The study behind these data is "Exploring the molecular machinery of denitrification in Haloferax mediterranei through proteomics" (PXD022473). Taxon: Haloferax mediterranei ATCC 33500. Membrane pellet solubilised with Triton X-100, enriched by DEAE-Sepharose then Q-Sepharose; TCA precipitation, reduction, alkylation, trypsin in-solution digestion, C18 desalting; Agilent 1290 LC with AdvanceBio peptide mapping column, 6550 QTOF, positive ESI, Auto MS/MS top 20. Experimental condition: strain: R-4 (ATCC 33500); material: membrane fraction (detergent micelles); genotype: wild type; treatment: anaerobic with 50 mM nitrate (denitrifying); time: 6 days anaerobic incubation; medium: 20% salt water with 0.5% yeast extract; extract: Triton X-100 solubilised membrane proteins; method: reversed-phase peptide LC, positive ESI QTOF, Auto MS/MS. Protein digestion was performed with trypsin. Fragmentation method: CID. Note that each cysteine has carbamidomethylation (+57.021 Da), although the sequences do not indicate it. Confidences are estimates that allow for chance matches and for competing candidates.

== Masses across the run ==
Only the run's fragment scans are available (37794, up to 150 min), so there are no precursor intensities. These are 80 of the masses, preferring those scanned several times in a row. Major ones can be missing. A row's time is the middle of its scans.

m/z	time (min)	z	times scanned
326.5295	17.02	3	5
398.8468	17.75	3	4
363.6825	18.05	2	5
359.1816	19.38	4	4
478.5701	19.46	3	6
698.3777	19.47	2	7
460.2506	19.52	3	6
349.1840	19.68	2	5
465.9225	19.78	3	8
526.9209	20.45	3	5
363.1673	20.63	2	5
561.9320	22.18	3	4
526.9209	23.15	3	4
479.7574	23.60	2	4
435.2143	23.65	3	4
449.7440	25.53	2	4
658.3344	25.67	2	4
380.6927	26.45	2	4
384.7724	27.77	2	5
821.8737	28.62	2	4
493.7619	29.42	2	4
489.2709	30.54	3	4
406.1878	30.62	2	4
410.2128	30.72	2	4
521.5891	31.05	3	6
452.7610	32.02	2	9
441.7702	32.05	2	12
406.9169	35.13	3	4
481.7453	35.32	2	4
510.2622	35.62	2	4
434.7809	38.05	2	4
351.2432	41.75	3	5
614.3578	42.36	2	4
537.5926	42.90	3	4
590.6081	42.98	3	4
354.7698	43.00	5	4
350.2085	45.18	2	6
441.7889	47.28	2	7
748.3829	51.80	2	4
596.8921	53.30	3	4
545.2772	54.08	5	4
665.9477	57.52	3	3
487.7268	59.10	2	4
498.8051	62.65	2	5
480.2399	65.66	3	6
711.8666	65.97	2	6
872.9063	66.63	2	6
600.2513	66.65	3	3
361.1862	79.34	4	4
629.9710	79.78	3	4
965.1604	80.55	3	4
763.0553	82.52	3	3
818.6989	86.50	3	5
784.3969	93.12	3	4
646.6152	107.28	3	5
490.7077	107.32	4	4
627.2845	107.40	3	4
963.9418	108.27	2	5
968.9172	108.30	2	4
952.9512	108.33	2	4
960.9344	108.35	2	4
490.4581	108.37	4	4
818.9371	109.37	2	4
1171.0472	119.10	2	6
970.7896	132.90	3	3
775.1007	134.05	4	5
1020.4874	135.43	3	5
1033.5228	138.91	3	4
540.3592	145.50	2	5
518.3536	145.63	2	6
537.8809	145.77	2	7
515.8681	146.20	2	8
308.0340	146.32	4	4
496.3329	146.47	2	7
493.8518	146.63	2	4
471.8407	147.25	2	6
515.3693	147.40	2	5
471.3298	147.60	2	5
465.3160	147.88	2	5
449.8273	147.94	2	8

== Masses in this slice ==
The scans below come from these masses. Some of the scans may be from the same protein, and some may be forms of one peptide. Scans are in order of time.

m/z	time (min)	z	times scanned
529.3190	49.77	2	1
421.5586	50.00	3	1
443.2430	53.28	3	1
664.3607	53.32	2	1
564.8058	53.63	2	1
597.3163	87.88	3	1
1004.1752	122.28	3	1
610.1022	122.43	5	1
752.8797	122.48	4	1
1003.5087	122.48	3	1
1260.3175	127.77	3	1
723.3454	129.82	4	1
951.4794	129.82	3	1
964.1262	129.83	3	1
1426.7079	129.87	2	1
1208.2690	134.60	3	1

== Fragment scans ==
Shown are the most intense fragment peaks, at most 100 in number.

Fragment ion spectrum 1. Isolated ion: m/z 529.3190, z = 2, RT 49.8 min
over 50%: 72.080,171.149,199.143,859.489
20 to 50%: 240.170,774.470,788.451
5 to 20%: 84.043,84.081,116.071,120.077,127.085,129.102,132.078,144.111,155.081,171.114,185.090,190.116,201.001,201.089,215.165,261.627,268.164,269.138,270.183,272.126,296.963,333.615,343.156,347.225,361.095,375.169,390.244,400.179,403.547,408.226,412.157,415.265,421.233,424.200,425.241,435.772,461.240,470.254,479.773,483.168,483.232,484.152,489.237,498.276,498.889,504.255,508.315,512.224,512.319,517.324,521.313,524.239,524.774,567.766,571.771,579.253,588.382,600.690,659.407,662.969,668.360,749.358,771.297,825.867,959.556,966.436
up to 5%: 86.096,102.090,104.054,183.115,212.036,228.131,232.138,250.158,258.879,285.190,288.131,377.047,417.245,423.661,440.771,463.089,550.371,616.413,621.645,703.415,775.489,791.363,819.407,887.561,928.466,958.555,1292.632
Fragment annotation: 347.225 -> y3, 588.382 -> y6, 659.407 -> y7, 788.451 -> y8, 859.489 -> y9, 958.555 -> y10, 479.773 -> y10++, 199.143 -> b2, 270.183 -> b3, 470.254 -> b5, 129.102 -> y1-H2O, 171.149 -> a2, 171.114 -> int. VA, 201.089 -> int. AE, 272.126 -> int. AEA, 72.080 -> imm. V, 84.043 -> imm. E-H2O, 84.081 -> imm. K-NH3, 86.096 -> imm. L/I
Best match: VVAEAAGLSLK - confident

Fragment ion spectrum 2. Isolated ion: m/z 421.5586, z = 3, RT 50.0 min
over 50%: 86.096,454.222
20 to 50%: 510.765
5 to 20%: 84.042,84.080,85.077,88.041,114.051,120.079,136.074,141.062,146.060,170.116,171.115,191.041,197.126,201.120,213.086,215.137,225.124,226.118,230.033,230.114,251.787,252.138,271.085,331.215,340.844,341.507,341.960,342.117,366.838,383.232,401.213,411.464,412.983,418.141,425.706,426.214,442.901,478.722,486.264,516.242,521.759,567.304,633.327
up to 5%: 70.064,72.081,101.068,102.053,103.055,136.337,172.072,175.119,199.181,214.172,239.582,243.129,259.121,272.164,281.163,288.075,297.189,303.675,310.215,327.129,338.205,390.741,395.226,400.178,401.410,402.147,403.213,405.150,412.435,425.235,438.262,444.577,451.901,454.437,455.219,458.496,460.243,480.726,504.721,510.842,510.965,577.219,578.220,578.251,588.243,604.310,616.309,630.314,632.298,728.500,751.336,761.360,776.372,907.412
Fragment annotation: 175.119 -> y1, 331.215 -> y2, 252.138 -> y4++, 425.706 -> y7++, 454.222 -> y8++, 510.765 -> y9++, 340.844 -> y9+++, 567.304 -> y10++, 243.129 -> y4-H2O++, 761.360 -> y6-H2O, 225.124 -> b2-H2O, 338.205 -> b3-H2O, 395.226 -> b4-H2O, 102.053 -> a1, 215.137 -> a2, 86.096 -> imm. L/I, 120.079 -> imm. F
Best match: ELLGAFEGDRR - confident

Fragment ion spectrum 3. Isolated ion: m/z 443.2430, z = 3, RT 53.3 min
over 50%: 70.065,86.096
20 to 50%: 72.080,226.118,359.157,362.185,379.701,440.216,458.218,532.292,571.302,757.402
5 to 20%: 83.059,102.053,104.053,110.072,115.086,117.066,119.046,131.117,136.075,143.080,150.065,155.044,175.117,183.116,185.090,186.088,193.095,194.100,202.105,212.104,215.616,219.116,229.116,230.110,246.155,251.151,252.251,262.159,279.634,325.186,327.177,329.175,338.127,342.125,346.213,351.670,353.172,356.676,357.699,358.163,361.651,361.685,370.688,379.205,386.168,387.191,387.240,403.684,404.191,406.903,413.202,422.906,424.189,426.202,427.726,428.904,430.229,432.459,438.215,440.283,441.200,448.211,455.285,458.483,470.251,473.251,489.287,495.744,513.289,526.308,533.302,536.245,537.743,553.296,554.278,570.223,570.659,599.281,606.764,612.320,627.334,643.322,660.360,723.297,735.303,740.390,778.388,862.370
Fragment annotation: 175.117 -> y1, 346.213 -> y2, 532.292 -> y3, 757.402 -> y5, 379.205 -> y5++, 230.110 -> b2, 359.157 -> b3, 458.218 -> b4, 571.302 -> b5, 643.322 -> y4-NH3, 370.688 -> y5-NH3++, 212.104 -> b2-H2O, 342.125 -> b3-NH3, 441.200 -> b4-NH3, 553.296 -> b5-H2O, 554.278 -> b5-NH3, 70.065 -> imm. P, 72.080 -> imm. V, 86.096 -> imm. L/I, 102.053 -> imm. E
Best match: QTEVIPQWK(carb)R - fairly confident

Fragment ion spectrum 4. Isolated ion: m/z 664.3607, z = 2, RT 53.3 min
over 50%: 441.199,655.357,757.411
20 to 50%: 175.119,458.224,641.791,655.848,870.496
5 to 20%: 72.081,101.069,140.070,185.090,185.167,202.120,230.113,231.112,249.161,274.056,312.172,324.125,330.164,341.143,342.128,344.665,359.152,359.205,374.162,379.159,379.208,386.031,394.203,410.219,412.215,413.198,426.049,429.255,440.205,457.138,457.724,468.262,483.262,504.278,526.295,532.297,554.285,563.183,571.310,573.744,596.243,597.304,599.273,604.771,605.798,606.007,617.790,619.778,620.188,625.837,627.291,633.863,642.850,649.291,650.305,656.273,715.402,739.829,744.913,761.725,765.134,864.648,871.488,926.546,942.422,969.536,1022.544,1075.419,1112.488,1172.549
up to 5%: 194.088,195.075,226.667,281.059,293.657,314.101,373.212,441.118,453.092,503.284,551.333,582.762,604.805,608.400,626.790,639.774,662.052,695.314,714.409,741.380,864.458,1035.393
The same neutral mass as scan 3, in a different charge state and at about the same time. Shared peaks include that scan's b2, b3, b4, b5, y1, y3, y5 and y5++.
Fragment annotation: 175.119 -> y1, 532.297 -> y3, 757.411 -> y5, 379.208 -> y5++, 870.496 -> y6, 230.113 -> b2, 359.152 -> b3, 458.224 -> b4, 571.310 -> b5, 341.143 -> b3-H2O, 342.128 -> b3-NH3, 441.199 -> b4-NH3, 554.285 -> b5-NH3, 202.120 -> a2, 655.357 -> prec-H2O++, 655.848 -> prec-NH3++, 330.164 -> int. TEV, 72.081 -> imm. V
Best match: QTEVIPQWK(carb)R - fairly confident

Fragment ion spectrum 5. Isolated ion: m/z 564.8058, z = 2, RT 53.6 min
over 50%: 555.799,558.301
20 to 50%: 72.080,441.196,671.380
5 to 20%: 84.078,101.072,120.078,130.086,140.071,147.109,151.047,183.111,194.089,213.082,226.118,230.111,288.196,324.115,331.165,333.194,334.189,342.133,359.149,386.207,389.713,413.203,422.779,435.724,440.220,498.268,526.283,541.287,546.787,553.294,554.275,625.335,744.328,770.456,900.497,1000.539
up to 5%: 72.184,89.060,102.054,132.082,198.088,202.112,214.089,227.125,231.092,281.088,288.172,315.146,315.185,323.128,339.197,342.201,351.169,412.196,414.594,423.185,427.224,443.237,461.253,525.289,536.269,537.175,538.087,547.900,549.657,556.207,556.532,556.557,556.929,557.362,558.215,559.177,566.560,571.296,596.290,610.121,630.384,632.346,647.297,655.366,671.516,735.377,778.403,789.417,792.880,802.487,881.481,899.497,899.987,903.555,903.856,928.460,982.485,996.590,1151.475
Compared with scan 4, this peptide measures about 199.11 Da lighter. Recurring here: scan 4's b2, b3 and b5. Moved by the same mass: that scan's y3 to 333.194 (y2 here), y5 to 558.301 (y4 here), y6 to 671.380 (y5 here).
Fragment annotation: 333.194 -> y2, 461.253 -> y3, 558.301 -> y4, 671.380 -> y5, 770.456 -> y6, 899.497 -> y7, 1000.539 -> y8, 230.111 -> b2, 359.149 -> b3, 571.296 -> b5, 982.485 -> b8, 130.086 -> y1-NH3, 443.237 -> y3-H2O, 541.287 -> y4-NH3, 881.481 -> y7-H2O, 213.082 -> b2-NH3, 342.133 -> b3-NH3, 440.220 -> b4-H2O, 441.196 -> b4-NH3, 553.294 -> b5-H2O, 554.275 -> b5-NH3, 778.403 -> b7-H2O, 101.072 -> a1, 331.165 -> a3, 555.799 -> prec-H2O++, 226.118 -> int. PQ, 315.146 -> int. QW, 342.201 -> int. EVI, 412.196 -> int. PQW, 72.080 -> imm. V, 102.054 -> imm. E, 227.125 -> int. PQ iso1
Best match: QTEVIPQWK - confident

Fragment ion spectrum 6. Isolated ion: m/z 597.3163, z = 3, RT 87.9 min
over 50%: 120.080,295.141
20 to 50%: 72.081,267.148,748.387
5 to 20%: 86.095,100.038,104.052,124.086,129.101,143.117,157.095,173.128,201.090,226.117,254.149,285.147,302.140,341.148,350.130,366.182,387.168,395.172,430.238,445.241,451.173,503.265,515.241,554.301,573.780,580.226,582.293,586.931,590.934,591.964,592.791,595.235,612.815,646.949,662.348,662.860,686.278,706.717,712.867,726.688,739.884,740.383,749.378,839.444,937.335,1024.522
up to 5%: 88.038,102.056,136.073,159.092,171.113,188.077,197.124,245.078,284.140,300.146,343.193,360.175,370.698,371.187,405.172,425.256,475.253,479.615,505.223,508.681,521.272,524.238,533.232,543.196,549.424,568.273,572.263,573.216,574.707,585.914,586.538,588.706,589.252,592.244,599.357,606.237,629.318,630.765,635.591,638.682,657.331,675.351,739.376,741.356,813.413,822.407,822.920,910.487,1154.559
Fragment annotation: 425.256 -> y3, 554.301 -> y4, 740.383 -> y5, 370.698 -> y5++, 839.444 -> y6, 910.487 -> y7, 1024.522 -> y8, 612.815 -> y10++, 662.348 -> y11++, 712.867 -> y12++, 748.387 -> y13++, 295.141 -> b2, 366.182 -> b3, 739.376 -> y13-H2O++, 739.884 -> y13-NH3++, 813.413 -> y14-NH3++, 267.148 -> a2, 143.117 -> int. VA-CO, 171.113 -> int. VA, 72.081 -> imm. V, 86.095 -> imm. L/I, 102.056 -> imm. E, 120.080 -> imm. F, 159.092 -> imm. W
Best match: FFATVAENAVWEHLR - fairly confident

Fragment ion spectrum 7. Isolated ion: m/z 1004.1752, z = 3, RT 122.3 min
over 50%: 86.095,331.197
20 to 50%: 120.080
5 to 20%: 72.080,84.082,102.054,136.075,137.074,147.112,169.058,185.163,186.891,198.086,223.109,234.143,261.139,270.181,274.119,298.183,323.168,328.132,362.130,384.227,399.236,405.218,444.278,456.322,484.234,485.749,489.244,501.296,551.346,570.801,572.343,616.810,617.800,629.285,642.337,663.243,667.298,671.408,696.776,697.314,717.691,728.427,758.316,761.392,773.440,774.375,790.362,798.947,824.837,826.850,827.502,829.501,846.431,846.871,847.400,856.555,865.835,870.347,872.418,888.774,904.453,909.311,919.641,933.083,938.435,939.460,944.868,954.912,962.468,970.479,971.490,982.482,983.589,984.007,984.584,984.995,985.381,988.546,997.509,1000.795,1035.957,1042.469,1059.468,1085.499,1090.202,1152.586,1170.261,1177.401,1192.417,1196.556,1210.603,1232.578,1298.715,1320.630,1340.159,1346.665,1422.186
Fragment annotation: 147.112 -> y1, 234.143 -> y2, 331.197 -> y3, 444.278 -> y4, 501.296 -> y5, 572.343 -> y6, 671.408 -> y7, 728.427 -> y8, 827.502 -> y9, 983.589 -> y11, 1298.715 -> y14, 629.285 -> b5, 970.479 -> b8, 485.749 -> b8++, 1085.499 -> b9, 1232.578 -> b10, 774.375 -> b13++, 847.400 -> b14-NH3++, 954.912 -> b16-H2O++, 1210.603 -> b22-NH3++, 997.509 -> prec-H2O+++, 72.080 -> imm. V, 86.095 -> imm. L/I, 102.054 -> imm. E, 120.080 -> imm. F, 136.075 -> imm. Y, 971.490 -> b8 iso1, 984.584 -> y11 iso1
Best match: RDEVEELVDFIDSYESVGVVGVAGIPSK isolated at M+2 - confident

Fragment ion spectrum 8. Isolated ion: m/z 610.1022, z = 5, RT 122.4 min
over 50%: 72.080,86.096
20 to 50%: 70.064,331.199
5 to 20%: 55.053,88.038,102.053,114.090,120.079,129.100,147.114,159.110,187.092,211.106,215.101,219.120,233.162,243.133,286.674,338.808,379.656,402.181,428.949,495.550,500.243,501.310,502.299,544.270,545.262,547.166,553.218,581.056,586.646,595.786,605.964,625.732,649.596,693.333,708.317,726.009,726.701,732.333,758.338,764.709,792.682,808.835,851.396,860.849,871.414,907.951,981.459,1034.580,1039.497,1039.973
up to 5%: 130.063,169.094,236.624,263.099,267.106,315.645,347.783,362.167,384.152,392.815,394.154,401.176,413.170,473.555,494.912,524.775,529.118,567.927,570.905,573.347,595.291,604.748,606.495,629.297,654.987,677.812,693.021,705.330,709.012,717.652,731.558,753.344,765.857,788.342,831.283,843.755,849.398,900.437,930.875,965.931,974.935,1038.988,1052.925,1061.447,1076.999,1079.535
Fragment annotation: 147.114 -> y1, 331.199 -> y3, 501.310 -> y5, 286.674 -> y6++, 851.396 -> y17++, 907.951 -> y18++, 1038.988 -> y20++, 401.176 -> b3, 500.243 -> b4, 629.297 -> b5, 758.338 -> b6, 871.414 -> b7, 1079.535 -> y21-H2O++, 384.152 -> b3-NH3, 930.875 -> b15-NH3++, 606.495 -> prec-H2O^5, 215.101 -> int. VD, 243.133 -> int. EL, 70.064 -> imm. P, 72.080 -> imm. V, 86.096 -> imm. L/I, 88.038 -> imm. D, 120.079 -> imm. F, 1039.497 -> y20++ iso1
Best match: RDEVEELVDFIDSYESVGVVGVAGIPSK + a potassium ion in place of a proton (+37.956 Da) (site open) - tentative

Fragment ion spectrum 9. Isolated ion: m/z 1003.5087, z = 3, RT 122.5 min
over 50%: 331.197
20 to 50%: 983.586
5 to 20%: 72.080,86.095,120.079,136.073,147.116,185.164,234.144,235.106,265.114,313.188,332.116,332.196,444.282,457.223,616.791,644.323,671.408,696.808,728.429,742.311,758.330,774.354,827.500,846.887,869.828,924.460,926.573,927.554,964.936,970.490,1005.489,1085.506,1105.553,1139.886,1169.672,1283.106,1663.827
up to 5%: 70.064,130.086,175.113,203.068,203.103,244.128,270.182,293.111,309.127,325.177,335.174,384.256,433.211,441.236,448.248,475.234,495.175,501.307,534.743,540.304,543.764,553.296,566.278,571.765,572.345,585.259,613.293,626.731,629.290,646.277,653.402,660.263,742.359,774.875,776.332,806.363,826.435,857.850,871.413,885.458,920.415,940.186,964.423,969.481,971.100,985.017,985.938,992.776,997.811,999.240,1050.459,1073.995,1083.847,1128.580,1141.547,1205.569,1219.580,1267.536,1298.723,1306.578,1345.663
Fragment annotation: 234.144 -> y2, 331.197 -> y3, 444.282 -> y4, 501.307 -> y5, 572.345 -> y6, 671.408 -> y7, 728.429 -> y8, 827.500 -> y9, 926.573 -> y10, 983.586 -> y11, 1169.672 -> y13, 1298.723 -> y14, 1663.827 -> y17, 629.290 -> b5, 758.330 -> b6, 871.413 -> b7, 970.490 -> b8, 1085.506 -> b9, 616.791 -> b10++, 1345.663 -> b11, 774.354 -> b13++, 920.415 -> b15++, 1283.106 -> b24++, 130.086 -> y1-NH3, 313.188 -> y3-H2O, 653.402 -> y7-H2O, 534.743 -> b9-NH3++, 846.887 -> b14-H2O++, 203.068 -> int. DS, 244.128 -> int. SVG, 293.111 -> int. YE, 495.175 -> int. DSYE, 70.064 -> imm. P, 72.080 -> imm. V, 86.095 -> imm. L/I, 120.079 -> imm. F, 136.073 -> imm. Y
Best match: RDEVEELVDFIDSYESVGVVGVAGIPSK - confident

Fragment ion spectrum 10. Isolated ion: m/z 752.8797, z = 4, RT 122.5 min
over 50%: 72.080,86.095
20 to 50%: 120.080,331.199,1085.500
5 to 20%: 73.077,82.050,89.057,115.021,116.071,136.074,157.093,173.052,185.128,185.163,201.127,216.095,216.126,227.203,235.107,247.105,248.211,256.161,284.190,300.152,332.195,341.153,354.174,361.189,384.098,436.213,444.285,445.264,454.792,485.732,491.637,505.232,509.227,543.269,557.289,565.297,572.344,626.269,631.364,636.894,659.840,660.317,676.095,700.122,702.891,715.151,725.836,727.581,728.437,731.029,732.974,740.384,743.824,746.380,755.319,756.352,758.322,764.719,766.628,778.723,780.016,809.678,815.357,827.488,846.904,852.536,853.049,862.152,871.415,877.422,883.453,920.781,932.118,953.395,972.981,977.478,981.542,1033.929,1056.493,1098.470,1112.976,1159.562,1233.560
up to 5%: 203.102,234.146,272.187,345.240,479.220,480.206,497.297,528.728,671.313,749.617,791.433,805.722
The same neutral mass as scan 9, in a different charge state and at about the same time. Recurring here: that scan's b7, b9, y2, y3, y4, y6, y8 and y9.
Fragment annotation: 234.146 -> y2, 331.199 -> y3, 444.285 -> y4, 572.344 -> y6, 728.437 -> y8, 827.488 -> y9, 758.322 -> b6, 871.415 -> b7, 436.213 -> b7++, 1085.500 -> b9, 543.269 -> b9++, 846.904 -> b14-H2O++, 72.080 -> imm. V, 86.095 -> imm. L/I, 120.080 -> imm. F, 136.074 -> imm. Y
Best match: RDEVEELVDFIDSYESVGVVGVAGIPSK - fairly confident

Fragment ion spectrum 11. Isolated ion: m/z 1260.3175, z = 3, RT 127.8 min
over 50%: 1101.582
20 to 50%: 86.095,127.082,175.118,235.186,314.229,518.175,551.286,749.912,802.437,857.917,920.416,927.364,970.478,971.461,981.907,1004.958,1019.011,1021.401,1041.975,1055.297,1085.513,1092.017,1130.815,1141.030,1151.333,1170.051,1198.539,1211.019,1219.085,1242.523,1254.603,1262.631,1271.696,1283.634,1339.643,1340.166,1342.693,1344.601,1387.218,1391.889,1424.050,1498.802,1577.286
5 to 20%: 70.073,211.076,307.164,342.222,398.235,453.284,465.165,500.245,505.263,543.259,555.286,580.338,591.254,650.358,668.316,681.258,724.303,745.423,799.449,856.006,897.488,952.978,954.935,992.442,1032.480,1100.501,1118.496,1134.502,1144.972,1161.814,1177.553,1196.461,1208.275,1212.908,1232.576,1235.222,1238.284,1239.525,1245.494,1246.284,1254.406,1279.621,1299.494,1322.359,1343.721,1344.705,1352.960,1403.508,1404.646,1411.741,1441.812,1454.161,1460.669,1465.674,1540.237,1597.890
Fragment annotation: 175.118 -> y1, 505.263 -> y4, 1101.582 -> y9, 551.286 -> y9++, 1271.696 -> y11, 1441.812 -> y13, 1498.802 -> y14, 749.912 -> y14++, 1597.890 -> y15, 799.449 -> y15++, 500.245 -> b4, 970.478 -> b8, 1085.513 -> b9, 543.259 -> b9++, 1232.576 -> b10, 1460.669 -> b12, 920.416 -> b15++, 1041.975 -> b18++, 1141.030 -> b20++, 1219.085 -> b22++, 1254.603 -> b23++, 1339.643 -> b25++, 954.935 -> b16-H2O++, 1004.958 -> b17-NH3++, 86.095 -> imm. L/I
Best match: RDEVEELVDFIDSYESVGVVGVAGIPSK(carb)QLQAMR - doubtful

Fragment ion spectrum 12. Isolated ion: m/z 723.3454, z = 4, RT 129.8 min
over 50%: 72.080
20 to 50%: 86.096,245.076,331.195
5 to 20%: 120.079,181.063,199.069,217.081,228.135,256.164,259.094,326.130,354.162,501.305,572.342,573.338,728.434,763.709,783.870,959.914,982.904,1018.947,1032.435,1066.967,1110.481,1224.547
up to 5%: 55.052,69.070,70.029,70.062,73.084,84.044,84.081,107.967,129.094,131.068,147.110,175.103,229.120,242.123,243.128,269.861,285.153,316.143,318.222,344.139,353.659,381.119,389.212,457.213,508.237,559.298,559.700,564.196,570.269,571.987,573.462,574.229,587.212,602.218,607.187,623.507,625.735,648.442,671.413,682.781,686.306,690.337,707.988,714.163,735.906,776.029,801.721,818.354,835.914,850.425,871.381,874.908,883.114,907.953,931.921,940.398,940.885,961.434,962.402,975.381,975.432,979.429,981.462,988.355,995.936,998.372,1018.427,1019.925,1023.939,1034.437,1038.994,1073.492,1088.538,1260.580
Fragment annotation: 147.110 -> y1, 331.195 -> y3, 501.305 -> y5, 572.342 -> y6, 671.413 -> y7, 728.434 -> y8, 907.953 -> y18++, 981.462 -> y19++, 1038.994 -> y20++, 1088.538 -> y21++, 245.076 -> b2, 344.139 -> b3, 326.130 -> b3-H2O, 217.081 -> a2, 228.135 -> int. GVA, 229.120 -> int. EV, 256.164 -> int. VGV, 259.094 -> int. EE, 285.153 -> int. GVAG, 70.062 -> imm. P, 72.080 -> imm. V, 84.044 -> imm. E-H2O, 84.081 -> imm. K-NH3, 86.096 -> imm. L/I, 120.079 -> imm. F, 73.084 -> imm. V iso1
Best match: DEVEELVDFIDSYESVGVVGVAGIPSK plus a calcium ion in place of two protons (+37.947 Da), site not determined - tentative

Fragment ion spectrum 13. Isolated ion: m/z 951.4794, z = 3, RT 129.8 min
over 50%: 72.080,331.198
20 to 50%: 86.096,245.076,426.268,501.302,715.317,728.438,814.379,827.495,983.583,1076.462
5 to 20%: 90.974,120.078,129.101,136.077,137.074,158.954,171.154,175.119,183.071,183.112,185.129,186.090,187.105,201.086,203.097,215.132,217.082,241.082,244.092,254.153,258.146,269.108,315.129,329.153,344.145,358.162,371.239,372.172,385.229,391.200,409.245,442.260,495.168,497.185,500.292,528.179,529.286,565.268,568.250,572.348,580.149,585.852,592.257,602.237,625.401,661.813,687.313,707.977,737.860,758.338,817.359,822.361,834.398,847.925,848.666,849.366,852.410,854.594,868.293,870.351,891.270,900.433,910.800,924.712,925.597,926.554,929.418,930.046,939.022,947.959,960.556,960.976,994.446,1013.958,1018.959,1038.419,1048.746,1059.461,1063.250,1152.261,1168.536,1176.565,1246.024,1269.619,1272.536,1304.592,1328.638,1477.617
Relative to scan 10, the neutral mass is about 156.07 Da lighter. Shared peaks include that scan's y3, y6, y8 and y9. Moved by the same mass: that scan's b6 to 602.237 (b5 here), b9 to 929.418 (b8 here).
Fragment annotation: 331.198 -> y3, 501.302 -> y5, 572.348 -> y6, 728.438 -> y8, 827.495 -> y9, 926.554 -> y10, 983.583 -> y11, 245.076 -> b2, 344.145 -> b3, 602.237 -> b5, 715.317 -> b6, 814.379 -> b7, 929.418 -> b8, 1076.462 -> b9, 1304.592 -> b11, 129.101 -> y1-H2O, 426.268 -> y4-H2O, 217.082 -> a2, 358.162 -> int. EVE, 495.168 -> int. DSYE, 72.080 -> imm. V, 86.096 -> imm. L/I, 120.078 -> imm. F, 136.077 -> imm. Y
Best match: DEVEELVDFIDSYESVGVVGVAGIPSK - confident

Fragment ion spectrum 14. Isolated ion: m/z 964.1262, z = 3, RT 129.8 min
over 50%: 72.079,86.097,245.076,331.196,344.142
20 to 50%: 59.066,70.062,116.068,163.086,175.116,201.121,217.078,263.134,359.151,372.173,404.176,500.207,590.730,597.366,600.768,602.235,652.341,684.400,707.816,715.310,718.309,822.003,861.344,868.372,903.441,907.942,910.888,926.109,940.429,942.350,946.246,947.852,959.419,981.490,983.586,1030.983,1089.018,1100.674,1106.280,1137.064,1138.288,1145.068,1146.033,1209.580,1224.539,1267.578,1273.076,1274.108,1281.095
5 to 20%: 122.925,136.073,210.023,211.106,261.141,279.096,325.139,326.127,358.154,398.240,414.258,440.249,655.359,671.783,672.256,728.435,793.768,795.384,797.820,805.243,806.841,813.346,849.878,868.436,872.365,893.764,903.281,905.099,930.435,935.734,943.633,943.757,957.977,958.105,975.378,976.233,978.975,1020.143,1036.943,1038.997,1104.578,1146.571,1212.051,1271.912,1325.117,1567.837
Fragment annotation: 331.196 -> y3, 728.435 -> y8, 414.258 -> y9++, 983.586 -> y11, 907.942 -> y18++, 981.490 -> y19++, 1038.997 -> y20++, 1145.068 -> y22++, 1209.580 -> y23++, 1274.108 -> y24++, 245.076 -> b2, 344.142 -> b3, 602.235 -> b5, 715.310 -> b6, 217.078 -> a2, 958.105 -> prec-H2O+++, 372.173 -> int. EEL, 70.062 -> imm. P, 72.079 -> imm. V, 86.097 -> imm. L/I, 136.073 -> imm. Y
Best match: DEVEELVDFIDSYESVGVVGVAGIPSK plus a calcium ion in place of two protons (+37.947 Da), site not determined - tentative

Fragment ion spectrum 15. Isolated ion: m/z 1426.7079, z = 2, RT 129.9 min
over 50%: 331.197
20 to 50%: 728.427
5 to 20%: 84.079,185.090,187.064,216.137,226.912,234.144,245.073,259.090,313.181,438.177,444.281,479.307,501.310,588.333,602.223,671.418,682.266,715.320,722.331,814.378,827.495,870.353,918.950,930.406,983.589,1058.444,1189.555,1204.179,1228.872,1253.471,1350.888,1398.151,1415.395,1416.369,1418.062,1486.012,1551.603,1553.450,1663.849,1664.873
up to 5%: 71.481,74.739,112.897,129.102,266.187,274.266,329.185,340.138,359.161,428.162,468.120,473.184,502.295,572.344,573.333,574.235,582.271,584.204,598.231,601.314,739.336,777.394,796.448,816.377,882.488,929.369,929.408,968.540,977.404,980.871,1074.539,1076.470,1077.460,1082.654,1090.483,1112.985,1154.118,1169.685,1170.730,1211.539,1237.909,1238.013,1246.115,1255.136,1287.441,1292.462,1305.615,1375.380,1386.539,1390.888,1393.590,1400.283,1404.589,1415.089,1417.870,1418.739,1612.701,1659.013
The same neutral mass as scan 13, in a different charge state and at about the same time. Shared peaks include scan 13's b8, b9, y3, y5, y6, y8, y9 and y11.
Fragment annotation: 234.144 -> y2, 331.197 -> y3, 444.281 -> y4, 501.310 -> y5, 572.344 -> y6, 671.418 -> y7, 728.427 -> y8, 827.495 -> y9, 983.589 -> y11, 1082.654 -> y12, 1169.685 -> y13, 1663.849 -> y17, 1255.136 -> y24++, 245.073 -> b2, 473.184 -> b4, 602.223 -> b5, 715.320 -> b6, 814.378 -> b7, 929.408 -> b8, 1076.470 -> b9, 1189.555 -> b10, 129.102 -> y1-H2O, 216.137 -> y2-H2O, 313.181 -> y3-H2O, 1246.115 -> y24-H2O++, 574.235 -> a5, 185.090 -> int. PS, 259.090 -> int. EE, 84.079 -> imm. K-NH3
Best match: DEVEELVDFIDSYESVGVVGVAGIPSK - confident

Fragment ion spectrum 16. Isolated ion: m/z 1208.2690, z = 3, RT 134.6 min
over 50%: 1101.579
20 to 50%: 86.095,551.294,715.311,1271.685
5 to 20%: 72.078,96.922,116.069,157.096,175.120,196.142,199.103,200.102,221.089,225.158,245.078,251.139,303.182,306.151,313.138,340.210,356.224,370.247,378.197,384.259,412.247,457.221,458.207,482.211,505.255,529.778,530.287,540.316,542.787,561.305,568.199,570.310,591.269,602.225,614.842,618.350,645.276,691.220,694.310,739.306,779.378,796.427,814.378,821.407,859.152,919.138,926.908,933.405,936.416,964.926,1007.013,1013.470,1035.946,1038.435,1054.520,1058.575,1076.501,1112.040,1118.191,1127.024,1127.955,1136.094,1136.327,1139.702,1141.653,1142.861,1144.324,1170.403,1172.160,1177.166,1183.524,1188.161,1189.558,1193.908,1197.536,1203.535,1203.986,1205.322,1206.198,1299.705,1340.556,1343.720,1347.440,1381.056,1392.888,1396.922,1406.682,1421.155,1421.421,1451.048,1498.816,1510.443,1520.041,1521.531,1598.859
Fragment annotation: 175.120 -> y1, 505.255 -> y4, 1101.579 -> y9, 551.294 -> y9++, 1271.685 -> y11, 1498.816 -> y14, 245.078 -> b2, 602.225 -> b5, 715.311 -> b6, 814.378 -> b7, 1189.558 -> b10, 542.787 -> y9-NH3++, 72.078 -> imm. V, 86.095 -> imm. L/I
Best match: DEVEELVDFIDSYESVGVVGVAGIPSK(carb)QLQAMR - tentative

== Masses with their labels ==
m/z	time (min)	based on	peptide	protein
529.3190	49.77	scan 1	VVAEAAGLSLK	topA
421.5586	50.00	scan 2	ELLGAFEGDRR	topA
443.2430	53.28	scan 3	QTEVIPQWK(carb)R	rplJ
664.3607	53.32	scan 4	QTEVIPQWK(carb)R	rplJ
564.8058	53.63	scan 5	QTEVIPQWK	rplJ
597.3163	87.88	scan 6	FFATVAENAVWEHLR	topA
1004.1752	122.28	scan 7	RDEVEELVDFIDSYESVGVVGVAGIPSK isolated at M+2	rplJ
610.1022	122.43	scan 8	RDEVEELVDFIDSYESVGVVGVAGIPSK, carrying a potassium ion in place of a proton (+37.956 Da) at an undetermined site (only a guess)	rplJ, if the peptide is right
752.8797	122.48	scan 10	RDEVEELVDFIDSYESVGVVGVAGIPSK	rplJ
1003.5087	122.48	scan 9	RDEVEELVDFIDSYESVGVVGVAGIPSK	rplJ
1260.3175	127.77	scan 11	RDEVEELVDFIDSYESVGVVGVAGIPSK(carb)QLQAMR (only a guess)	rplJ, if the peptide is right
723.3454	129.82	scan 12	DEVEELVDFIDSYESVGVVGVAGIPSK, carrying a calcium ion in place of two protons (+37.947 Da) at an undetermined site (only a guess)	rplJ, if the peptide is right
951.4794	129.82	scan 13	DEVEELVDFIDSYESVGVVGVAGIPSK	rplJ
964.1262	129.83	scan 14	DEVEELVDFIDSYESVGVVGVAGIPSK and a calcium ion in place of two protons (+37.947 Da), position not fixed by the fragments (only a guess)	rplJ, if the peptide is right
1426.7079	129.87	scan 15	DEVEELVDFIDSYESVGVVGVAGIPSK	rplJ
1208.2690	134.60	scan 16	DEVEELVDFIDSYESVGVVGVAGIPSK(carb)QLQAMR (only a guess)	rplJ, if the peptide is right

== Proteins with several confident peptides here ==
- Scans 1, 2 and 6: 3 peptides of DNA topoisomerase 1 (topA, I3R2A8). These scans cover residues 342-352 and 408-433 of its 855 residues.
- Scans 3, 4, 5, 7, 9, 10, 13 and 15: 4 peptides of Large ribosomal subunit protein uL10 (rplJ, I3R884). These scans cover residues 8-44 of its 344 residues. Scans 8, 11, 12, 14 and 16 may belong here too.